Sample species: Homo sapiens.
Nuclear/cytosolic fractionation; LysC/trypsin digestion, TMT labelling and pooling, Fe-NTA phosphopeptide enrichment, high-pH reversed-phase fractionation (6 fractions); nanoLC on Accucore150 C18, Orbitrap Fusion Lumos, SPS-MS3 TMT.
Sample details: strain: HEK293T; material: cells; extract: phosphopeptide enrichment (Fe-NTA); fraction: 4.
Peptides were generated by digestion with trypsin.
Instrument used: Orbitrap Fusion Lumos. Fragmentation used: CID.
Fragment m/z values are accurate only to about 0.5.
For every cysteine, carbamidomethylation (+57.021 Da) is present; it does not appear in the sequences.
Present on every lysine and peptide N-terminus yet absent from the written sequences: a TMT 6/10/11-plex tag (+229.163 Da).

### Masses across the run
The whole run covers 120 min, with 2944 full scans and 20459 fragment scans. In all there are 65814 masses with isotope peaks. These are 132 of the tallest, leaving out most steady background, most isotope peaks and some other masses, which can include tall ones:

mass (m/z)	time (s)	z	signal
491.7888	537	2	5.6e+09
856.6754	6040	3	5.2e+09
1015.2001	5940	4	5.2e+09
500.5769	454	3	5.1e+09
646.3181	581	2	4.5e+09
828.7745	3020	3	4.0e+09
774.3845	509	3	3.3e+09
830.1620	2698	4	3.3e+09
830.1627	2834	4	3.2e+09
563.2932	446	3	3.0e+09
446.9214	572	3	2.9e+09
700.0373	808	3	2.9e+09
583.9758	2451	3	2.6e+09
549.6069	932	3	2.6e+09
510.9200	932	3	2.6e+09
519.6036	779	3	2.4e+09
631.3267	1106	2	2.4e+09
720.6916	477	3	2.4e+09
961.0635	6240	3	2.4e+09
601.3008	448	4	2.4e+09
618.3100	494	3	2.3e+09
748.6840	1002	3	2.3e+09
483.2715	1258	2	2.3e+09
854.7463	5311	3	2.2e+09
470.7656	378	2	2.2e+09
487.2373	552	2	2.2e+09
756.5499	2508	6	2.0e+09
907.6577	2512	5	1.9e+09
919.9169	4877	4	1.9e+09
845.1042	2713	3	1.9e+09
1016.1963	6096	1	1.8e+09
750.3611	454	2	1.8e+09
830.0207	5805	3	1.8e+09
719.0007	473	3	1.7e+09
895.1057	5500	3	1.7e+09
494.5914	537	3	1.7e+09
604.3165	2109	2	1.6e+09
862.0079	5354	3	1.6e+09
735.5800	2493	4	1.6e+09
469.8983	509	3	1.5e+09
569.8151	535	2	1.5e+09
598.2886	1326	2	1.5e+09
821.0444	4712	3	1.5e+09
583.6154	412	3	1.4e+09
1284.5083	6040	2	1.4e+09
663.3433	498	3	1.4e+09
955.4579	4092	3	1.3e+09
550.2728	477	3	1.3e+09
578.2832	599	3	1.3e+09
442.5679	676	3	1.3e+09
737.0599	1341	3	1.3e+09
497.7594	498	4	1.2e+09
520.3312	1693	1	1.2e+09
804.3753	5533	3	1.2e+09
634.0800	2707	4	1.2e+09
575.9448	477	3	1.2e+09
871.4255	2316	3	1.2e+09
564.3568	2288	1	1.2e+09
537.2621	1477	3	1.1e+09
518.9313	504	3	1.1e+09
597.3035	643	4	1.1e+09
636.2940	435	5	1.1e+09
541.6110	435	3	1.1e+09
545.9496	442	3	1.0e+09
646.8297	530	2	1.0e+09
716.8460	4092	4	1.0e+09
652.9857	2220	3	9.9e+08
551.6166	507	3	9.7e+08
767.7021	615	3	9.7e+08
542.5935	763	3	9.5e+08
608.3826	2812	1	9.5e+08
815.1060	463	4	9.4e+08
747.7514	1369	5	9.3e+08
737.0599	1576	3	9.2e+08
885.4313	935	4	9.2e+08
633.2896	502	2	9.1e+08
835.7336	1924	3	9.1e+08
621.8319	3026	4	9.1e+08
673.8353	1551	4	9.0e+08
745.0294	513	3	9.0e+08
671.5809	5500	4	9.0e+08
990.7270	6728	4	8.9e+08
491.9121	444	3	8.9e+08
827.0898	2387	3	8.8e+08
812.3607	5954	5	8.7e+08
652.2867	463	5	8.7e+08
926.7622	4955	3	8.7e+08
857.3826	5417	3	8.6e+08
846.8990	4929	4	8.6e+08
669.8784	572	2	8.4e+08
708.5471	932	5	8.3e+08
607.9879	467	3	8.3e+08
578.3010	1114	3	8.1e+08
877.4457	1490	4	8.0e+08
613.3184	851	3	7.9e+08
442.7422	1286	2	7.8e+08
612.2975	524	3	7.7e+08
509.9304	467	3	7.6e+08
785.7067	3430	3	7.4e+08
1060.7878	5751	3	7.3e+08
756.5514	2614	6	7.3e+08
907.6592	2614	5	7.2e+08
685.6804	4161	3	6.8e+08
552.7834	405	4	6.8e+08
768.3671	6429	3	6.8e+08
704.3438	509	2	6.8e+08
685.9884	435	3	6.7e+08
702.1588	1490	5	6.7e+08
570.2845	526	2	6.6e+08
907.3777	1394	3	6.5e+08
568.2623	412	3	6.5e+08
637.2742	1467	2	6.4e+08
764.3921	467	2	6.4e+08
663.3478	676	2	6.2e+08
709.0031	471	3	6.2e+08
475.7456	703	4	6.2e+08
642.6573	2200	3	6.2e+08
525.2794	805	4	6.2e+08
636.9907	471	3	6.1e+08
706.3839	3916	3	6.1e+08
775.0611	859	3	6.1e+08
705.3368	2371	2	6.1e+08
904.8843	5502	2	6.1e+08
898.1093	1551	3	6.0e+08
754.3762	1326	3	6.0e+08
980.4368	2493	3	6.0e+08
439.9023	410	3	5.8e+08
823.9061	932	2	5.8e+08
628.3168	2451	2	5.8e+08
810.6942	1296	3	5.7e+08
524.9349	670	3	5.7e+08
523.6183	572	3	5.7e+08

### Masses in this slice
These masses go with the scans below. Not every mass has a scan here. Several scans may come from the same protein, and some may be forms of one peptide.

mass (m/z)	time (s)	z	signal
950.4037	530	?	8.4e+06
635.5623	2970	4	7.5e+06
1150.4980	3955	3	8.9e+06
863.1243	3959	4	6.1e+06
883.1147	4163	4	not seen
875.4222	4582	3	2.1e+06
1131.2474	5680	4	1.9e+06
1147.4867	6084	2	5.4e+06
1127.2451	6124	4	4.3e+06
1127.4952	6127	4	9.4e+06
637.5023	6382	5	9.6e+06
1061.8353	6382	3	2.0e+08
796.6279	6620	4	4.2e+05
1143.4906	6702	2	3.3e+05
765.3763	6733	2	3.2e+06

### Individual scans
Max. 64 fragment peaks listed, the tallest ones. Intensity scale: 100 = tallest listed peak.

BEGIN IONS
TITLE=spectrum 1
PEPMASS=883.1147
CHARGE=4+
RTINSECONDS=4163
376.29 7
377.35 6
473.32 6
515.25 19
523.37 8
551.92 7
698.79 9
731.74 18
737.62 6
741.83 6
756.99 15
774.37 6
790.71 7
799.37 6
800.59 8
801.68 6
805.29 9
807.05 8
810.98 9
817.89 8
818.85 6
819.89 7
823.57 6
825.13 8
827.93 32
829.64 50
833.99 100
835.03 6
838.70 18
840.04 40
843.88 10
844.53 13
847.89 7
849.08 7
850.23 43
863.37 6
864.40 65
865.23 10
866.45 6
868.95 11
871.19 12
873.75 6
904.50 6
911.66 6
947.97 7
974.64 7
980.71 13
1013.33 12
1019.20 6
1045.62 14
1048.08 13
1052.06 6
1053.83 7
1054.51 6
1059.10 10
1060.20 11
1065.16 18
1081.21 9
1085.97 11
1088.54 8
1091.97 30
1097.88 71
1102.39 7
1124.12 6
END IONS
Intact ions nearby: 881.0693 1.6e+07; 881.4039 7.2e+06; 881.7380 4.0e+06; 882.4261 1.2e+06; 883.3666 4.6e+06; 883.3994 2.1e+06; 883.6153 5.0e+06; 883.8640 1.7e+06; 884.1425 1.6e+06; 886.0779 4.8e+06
Match: FPSGNQGGAGPS(ph)QGSGGGTGGSVYTEDNDDDLYG 35%; else FPSGNQGGAGPSQGS(ph)GGGTGGSVYTEDNDDDLYG 15%
Protein: Transitional endoplasmic reticulum ATPase (VCP, P55072), if the peptide is right
Peak identities (first sequence):
b9 2+: 523.37
b17-H3PO4 2+: 827.93
b8: 974.64
b21 2+: 1013.33
b9: 1045.62

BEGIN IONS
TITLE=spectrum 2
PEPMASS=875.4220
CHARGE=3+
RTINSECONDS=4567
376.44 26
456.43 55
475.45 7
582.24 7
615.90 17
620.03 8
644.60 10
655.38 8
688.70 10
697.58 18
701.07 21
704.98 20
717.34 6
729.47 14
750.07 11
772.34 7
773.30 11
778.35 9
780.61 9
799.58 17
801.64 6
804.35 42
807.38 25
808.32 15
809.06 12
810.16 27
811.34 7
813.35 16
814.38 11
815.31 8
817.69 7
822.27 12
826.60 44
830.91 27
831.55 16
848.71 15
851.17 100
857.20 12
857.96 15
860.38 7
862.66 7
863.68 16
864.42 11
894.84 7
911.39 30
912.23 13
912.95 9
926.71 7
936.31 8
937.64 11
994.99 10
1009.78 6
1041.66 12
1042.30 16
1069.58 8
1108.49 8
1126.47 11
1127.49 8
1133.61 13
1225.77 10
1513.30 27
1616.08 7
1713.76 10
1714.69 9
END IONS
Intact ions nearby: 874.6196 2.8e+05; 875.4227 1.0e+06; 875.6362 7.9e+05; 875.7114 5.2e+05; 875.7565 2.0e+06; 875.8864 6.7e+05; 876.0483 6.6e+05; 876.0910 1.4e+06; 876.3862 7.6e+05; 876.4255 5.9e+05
Match: DDLSLYGAS(ph)PGLGGTPPSQNNVR 90%
Protein: Uncharacterized protein C15orf39 (C15orf39, Q6ZRI6)
Peak identities:
y8 2+: 456.43
b11-H3PO4 2+: 644.60
y14 2+: 697.58
b12-H3PO4 2+: 701.07
y6: 717.34
b13-H3PO4 2+: 729.47
b12 2+: 750.07
b5: 773.30
b13 2+: 778.35
b16-H3PO4 2+ or b15 2+: 857.20
y8: 911.39
y8 isotope: 912.23
y18 2+: 926.71
b6: 936.31
y10: 1069.58
y11: 1126.47
y11 isotope: 1127.49
b9-H3PO4: 1133.61
b22 2+: 1225.77
b15: 1713.76
b15 isotope: 1714.69

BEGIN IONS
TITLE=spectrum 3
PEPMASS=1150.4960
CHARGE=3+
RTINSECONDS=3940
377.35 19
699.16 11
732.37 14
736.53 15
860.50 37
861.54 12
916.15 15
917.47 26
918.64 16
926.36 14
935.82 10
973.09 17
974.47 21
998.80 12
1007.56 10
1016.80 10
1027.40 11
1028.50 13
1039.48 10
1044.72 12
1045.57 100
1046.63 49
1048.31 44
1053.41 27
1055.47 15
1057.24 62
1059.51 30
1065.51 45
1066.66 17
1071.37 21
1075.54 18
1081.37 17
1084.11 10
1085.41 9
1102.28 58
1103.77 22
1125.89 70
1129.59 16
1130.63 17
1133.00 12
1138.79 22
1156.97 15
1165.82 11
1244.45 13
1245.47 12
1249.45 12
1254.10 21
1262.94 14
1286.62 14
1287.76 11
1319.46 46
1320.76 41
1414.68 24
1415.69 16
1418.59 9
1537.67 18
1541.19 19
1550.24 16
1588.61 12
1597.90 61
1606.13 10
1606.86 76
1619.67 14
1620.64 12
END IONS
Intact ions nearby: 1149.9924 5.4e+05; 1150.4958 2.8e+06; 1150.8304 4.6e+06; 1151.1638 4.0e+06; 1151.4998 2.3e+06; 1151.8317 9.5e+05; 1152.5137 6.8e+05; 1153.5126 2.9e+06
Match: FPSGNQGGAGPSQGSGGGTGGSVYTEDNDDDLYG 90%
Protein: Transitional endoplasmic reticulum ATPase (VCP, P55072)
Peak identities:
b1: 377.35
b5: 732.37
b14 2+: 736.53
b6: 860.50
b6 isotope: 861.54
b19 2+: 916.15
b7: 917.47
b7 isotope: 918.64
y8: 926.36
b21 2+: 973.09
b8: 974.47
b22-H2O 2+: 1007.56
b22 2+: 1016.80
b9-NH3: 1028.50
b9: 1045.57
b9 isotope: 1046.63
y9: 1055.47
b23-H2O 2+: 1057.24
b12: 1286.62
b12 isotope: 1287.76
y11: 1319.46
b13: 1414.68
b13 isotope: 1415.69
y12: 1418.59
b32 2+: 1606.13
y15: 1619.67
y15 isotope: 1620.64

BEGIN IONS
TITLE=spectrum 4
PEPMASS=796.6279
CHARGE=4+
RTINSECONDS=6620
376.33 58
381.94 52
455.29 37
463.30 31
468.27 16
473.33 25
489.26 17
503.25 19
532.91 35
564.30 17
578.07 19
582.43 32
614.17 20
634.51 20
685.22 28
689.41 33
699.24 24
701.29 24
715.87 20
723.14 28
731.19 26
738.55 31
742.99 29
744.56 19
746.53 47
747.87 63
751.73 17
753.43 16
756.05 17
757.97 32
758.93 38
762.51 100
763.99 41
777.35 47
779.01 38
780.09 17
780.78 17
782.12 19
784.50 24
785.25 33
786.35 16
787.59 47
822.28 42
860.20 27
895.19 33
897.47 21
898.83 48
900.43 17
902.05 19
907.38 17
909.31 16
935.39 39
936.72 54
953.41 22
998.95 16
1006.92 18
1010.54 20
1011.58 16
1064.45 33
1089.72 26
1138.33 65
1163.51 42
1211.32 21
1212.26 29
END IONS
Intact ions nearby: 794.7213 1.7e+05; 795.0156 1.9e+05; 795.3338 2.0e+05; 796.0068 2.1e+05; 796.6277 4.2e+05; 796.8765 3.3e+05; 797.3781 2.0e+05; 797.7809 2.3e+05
Match: NYSEVIEVDES(ph)DVEEDIFPTTSK 99%
Protein: Double-strand break repair protein MRE11 (MRE11, P49959)
Peak identities:
y1: 376.33
y6 2+: 455.29
y2: 463.30
b2-H2O: 489.26
y3: 564.30
b4: 723.14
y11 2+: 747.87
y5: 762.51
b11-H2O 2+: 779.01
b11 2+: 787.59
b5: 822.28
b13 2+: 895.19
a6: 907.38
y6: 909.31
b6: 935.39
y14 2+: 953.41
b7: 1064.45
b17 2+: 1138.33
b8: 1163.51
b19-H3PO4 2+ or b18 2+: 1211.32

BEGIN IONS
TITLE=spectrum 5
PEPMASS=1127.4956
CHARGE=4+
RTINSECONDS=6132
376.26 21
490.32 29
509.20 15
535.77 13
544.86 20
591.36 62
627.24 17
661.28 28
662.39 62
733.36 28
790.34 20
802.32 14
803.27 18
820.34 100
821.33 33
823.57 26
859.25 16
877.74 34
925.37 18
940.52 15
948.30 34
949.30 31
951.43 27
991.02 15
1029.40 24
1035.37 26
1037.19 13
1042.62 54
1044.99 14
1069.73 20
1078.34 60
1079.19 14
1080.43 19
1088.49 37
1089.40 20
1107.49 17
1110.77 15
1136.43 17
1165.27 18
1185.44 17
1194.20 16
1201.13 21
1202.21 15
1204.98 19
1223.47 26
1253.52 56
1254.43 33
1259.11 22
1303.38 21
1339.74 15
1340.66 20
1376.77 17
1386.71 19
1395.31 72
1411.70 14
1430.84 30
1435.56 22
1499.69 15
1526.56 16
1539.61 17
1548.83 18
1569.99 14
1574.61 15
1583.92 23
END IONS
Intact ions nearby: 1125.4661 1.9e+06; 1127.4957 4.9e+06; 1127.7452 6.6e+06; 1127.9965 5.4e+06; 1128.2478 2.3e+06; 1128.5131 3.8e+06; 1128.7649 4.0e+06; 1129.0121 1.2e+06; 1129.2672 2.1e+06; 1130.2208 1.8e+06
Match: SQSEESASAFSADDLM(ox)SIDLAEQMANDS(ph)DDSISAATNK picked at isotope +1 45%; else SQSEESASAFSADDLM(ox)SIDLAEQMANDSDDS(ph)ISAATNK picked at isotope +1 35%; else SQSEESASAFSADDLM(ox)SIDLAEQMAN(deam)DS(ph)DDSISAATNK 5%; else SQSEESASAFSADDLM(ox)S(ph)IDLAEQMANDSDDSISAATNK picked at isotope +1 5%
Protein: Double-strand break repair protein MRE11 (MRE11, P49959)
Peak identities (first sequence):
y1: 376.26
y2: 490.32
y3: 591.36
b4: 661.28
y4: 662.39
y5: 733.36
b5: 790.34
y6: 820.34
y6 isotope: 821.33
b6-H2O or y14 2+: 859.25
b7: 948.30
b8: 1035.37
b9-H2O: 1088.49
y19-H2O 2+: 1136.43
b21 2+: 1201.13
b10: 1253.52
b10 isotope: 1254.43
y22 2+: 1303.38
b11: 1340.66
y23 2+: 1376.77
b24 2+: 1395.31
b12: 1411.70
b25 2+: 1430.84
b13: 1526.56
y27-H2O 2+: 1574.61
y27 2+: 1583.92

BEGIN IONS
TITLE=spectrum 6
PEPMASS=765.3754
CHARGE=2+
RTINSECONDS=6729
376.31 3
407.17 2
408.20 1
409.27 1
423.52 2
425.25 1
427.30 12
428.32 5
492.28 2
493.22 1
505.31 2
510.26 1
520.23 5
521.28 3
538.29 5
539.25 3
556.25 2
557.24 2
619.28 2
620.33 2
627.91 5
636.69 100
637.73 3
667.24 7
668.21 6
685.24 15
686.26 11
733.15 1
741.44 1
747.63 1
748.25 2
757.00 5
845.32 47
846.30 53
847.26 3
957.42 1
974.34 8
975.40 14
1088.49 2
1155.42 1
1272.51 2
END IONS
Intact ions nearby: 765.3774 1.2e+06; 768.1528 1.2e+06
Match: unassigned

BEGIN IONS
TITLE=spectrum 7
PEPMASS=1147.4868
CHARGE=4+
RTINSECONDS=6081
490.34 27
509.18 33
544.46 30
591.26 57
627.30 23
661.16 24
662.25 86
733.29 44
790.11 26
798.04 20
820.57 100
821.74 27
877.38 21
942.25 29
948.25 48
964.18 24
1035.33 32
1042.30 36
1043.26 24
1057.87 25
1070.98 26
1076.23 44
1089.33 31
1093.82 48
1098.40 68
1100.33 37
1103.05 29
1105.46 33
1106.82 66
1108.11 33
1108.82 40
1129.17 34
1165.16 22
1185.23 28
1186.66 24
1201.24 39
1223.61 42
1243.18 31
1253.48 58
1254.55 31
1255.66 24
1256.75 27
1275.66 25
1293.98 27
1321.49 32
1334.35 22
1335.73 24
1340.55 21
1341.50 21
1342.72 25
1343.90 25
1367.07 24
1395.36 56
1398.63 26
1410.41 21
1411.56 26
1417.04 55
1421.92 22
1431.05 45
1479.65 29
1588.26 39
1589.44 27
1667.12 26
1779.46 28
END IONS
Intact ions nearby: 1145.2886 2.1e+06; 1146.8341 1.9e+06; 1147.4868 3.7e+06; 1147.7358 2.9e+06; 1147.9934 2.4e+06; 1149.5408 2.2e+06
Match: SQSEESASAFSADDLM(ox)SIDLAEQMANDS(ph)DDS(ph)ISAATNK picked at isotope +1 75%; else SQSEESASAFSADDLM(ox)SIDLAEQMANDSDDS(ph)IS(ph)AATNK picked at isotope +1 5%
Protein: Double-strand break repair protein MRE11 (MRE11, P49959), if the peptide is right
Peak identities (first sequence):
y2: 490.34
y3: 591.26
b10 2+: 627.30
b4: 661.16
y4: 662.25
y5: 733.29
b5: 790.11
b6: 877.38
b7: 948.25
b8: 1035.33
b9-NH3: 1089.33
y8: 1100.33
b19 2+: 1108.82
y19 2+: 1185.23
b21 2+: 1201.24
y20 2+: 1243.18
b10: 1253.48
b10 isotope: 1254.55
y22-H3PO4 2+: 1293.98
b11: 1340.55
b11 isotope: 1341.50
b24 2+: 1395.36
b12: 1411.56
y23 2+: 1417.04
b25 2+: 1431.05
y26 2+: 1588.26
y28 2+: 1667.12

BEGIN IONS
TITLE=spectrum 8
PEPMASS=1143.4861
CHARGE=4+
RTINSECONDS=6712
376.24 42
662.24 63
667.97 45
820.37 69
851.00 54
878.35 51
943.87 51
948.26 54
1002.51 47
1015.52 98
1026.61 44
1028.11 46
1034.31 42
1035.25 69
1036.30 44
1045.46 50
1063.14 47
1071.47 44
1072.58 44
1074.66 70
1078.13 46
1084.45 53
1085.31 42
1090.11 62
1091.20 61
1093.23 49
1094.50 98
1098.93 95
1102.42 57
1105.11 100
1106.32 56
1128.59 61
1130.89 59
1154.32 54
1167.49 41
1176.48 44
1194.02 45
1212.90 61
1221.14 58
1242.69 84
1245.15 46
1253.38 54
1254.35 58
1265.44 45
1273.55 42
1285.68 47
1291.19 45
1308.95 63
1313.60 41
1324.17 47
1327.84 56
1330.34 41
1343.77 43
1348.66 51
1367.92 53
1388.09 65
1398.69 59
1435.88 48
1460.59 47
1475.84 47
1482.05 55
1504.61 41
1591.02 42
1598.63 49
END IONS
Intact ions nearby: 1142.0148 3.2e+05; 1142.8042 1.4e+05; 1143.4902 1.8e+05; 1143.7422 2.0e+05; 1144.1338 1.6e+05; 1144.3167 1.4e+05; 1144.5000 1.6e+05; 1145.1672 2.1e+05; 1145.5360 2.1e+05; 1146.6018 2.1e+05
Match: no reliable match

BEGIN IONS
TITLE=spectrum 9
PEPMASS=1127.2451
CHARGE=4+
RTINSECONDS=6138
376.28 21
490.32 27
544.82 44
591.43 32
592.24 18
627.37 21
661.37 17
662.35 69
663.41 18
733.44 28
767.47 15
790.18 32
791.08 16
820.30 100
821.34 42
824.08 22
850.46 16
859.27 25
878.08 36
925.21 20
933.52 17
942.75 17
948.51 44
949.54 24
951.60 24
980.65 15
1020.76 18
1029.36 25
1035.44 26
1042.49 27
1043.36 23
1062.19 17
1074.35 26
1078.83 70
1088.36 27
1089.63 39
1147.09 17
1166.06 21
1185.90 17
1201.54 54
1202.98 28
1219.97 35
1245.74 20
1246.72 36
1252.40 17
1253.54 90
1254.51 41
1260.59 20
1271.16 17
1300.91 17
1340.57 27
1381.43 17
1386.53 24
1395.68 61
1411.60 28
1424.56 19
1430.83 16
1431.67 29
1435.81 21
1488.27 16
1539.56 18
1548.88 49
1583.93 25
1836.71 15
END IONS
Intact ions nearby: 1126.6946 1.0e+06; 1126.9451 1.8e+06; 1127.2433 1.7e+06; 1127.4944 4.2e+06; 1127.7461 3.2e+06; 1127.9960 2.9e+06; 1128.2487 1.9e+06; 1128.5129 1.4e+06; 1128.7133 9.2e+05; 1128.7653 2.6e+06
Match: SQSEESASAFSADDLM(ox)SIDLAEQMANDS(ph)DDSISAATNK 45%; else SQSEESASAFSADDLM(ox)SIDLAEQMANDSDDS(ph)ISAATNK 25%; else SQSEESASAFSADDLMSIDLAEQM(ox)ANDS(ph)DDSISAATNK 15%; else SQSEESASAFSADDLM(ox)S(ph)IDLAEQMANDSDDSISAATNK 10%
Protein: Double-strand break repair protein MRE11 (MRE11, P49959)
Peak identities (first sequence):
y1: 376.28
y2: 490.32
y3: 591.43
b10 2+: 627.37
b4: 661.37
y4: 662.35
y4 isotope: 663.41
y5: 733.44
y6: 820.30
y6 isotope: 821.34
y13 2+: 824.08
b6-H2O or y14 2+: 859.27
b15 2+: 878.08
y7: 933.52
b7: 948.51
b7 isotope: 949.54
b16 2+: 951.60
b8: 1035.44
b21 2+: 1201.54
y20 2+: 1202.98
b10: 1253.54
b10 isotope: 1254.51
b11: 1340.57
b12: 1411.60
y24-NH3 2+ or y24-H2O 2+: 1424.56
b25 2+: 1430.83
y27 2+: 1583.93

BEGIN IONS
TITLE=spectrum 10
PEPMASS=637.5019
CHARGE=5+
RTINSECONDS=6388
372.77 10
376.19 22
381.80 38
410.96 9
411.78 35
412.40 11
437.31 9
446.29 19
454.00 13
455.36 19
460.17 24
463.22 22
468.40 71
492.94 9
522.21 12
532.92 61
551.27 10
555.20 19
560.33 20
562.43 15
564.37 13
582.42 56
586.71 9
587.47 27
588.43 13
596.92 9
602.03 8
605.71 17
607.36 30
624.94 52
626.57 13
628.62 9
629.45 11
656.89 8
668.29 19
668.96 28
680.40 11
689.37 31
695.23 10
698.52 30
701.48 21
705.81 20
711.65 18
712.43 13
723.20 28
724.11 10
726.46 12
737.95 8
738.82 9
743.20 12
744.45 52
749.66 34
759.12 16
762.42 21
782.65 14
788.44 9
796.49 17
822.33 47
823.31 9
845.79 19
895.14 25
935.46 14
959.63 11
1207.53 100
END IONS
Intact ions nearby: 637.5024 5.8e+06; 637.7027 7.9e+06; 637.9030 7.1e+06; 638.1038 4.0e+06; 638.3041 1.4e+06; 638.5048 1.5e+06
Same neutral mass as scan 4, at another charge, but 4 min earlier. Recurring here: that scan's b4, b5, b6, y1, y2, y3, y5 and y6 2+.
Match: NYSEVIEVDES(ph)DVEEDIFPTTSK 90%
Protein: Double-strand break repair protein MRE11 (MRE11, P49959)
Peak identities:
y1: 376.19
y5 2+: 381.80
b5 2+: 411.78
y6 2+: 455.36
y2: 463.22
b6 2+: 468.40
b7 2+: 532.92
y3: 564.37
b8 2+: 582.42
y10 2+: 698.52
b4: 723.20
b4 isotope: 724.11
b11-H3PO4 2+ or y11-H2O 2+: 738.82
y5: 762.42
b12-H3PO4 2+ or y12-H2O 2+: 796.49
b5: 822.33
b5 isotope: 823.31
b13-H3PO4 2+ or b12 2+: 845.79
b6: 935.46
b14 2+: 959.63

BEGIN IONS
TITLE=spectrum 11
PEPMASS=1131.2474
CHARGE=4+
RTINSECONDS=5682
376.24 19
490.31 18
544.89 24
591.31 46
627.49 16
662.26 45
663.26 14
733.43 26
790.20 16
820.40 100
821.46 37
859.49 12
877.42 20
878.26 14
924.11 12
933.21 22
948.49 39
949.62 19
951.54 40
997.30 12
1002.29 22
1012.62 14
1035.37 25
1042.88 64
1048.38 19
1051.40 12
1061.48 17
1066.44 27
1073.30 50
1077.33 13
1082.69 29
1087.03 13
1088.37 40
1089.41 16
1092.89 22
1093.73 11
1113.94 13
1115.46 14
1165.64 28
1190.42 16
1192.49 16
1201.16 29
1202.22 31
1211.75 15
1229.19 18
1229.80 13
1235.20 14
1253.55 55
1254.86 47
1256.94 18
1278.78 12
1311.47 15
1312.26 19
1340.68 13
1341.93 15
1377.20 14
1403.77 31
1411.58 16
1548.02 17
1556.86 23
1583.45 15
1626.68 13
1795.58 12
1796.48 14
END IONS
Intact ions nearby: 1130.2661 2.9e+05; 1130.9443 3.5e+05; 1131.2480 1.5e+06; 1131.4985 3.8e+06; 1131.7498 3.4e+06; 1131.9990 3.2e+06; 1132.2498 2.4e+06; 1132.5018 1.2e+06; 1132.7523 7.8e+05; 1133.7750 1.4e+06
Match: SQSEESASAFSADDLM(ox)SIDLAEQM(ox)ANDS(ph)DDSISAATNK 55%; else SQSEESASAFSADDLM(ox)SIDLAEQM(ox)ANDSDDS(ph)ISAATNK 40%
Protein: Double-strand break repair protein MRE11 (MRE11, P49959)
Peak identities (first sequence):
y1: 376.24
y2: 490.31
y3: 591.31
b10 2+: 627.49
y4: 662.26
y4 isotope: 663.26
y5: 733.43
b5: 790.20
y6: 820.40
y6 isotope: 821.46
y14 2+ or b6-H2O: 859.49
b6: 877.42
b6 isotope: 878.26
b7: 948.49
b7 isotope: 949.62
b16 2+: 951.54
y17-H3PO4 2+: 1012.62
b8: 1035.37
y17 2+: 1061.48
b9-H2O: 1088.37
b9-H2O isotope: 1089.41
b20 2+: 1165.64
b21 2+: 1201.16
b10: 1253.55
y22 2+: 1311.47
b11: 1340.68
b12: 1411.58
b31 2+: 1795.58

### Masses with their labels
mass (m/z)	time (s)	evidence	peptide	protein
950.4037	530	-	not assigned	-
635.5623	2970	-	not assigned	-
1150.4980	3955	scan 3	FPSGNQGGAGPSQGSGGGTGGSVYTEDNDDDLYG	VCP
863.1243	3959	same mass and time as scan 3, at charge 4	FPSGNQGGAGPSQGSGGGTGGSVYTEDNDDDLYG	VCP
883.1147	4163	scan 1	FPSGNQGGAGPS(ph)QGSGGGTGGSVYTEDNDDDLYG (only a guess)	VCP, if the peptide is right
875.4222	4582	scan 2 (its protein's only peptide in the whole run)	DDLSLYGAS(ph)PGLGGTPPSQNNVR	C15orf39 (rests on one peptide)
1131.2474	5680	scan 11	SQSEESASAFSADDLM(ox)SIDLAEQM(ox)ANDS(ph)DDSISAATNK (site uncertain)	MRE11
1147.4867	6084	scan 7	SQSEESASAFSADDLM(ox)SIDLAEQMANDS(ph)DDS(ph)ISAATNK picked at isotope +1 (uncertain)	MRE11, if the peptide is right
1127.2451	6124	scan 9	SQSEESASAFSADDLM(ox)SIDLAEQMANDS(ph)DDSISAATNK (site uncertain)	MRE11
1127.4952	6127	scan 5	SQSEESASAFSADDLM(ox)SIDLAEQMANDS(ph)DDSISAATNK picked at isotope +1 (modification uncertain)	MRE11
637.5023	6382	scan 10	NYSEVIEVDES(ph)DVEEDIFPTTSK	MRE11
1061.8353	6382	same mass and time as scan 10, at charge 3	NYSEVIEVDES(ph)DVEEDIFPTTSK	MRE11
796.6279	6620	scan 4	NYSEVIEVDES(ph)DVEEDIFPTTSK	MRE11
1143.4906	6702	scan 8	not assigned	-
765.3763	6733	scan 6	not assigned	-

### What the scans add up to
- Scans 4, 5, 9, 10 and 11: 2 peptides of Double-strand break repair protein MRE11 (MRE11, P49959). These scans cover residues 531-568 and 639-661 of its 708 residues. Scan 7 may belong here too.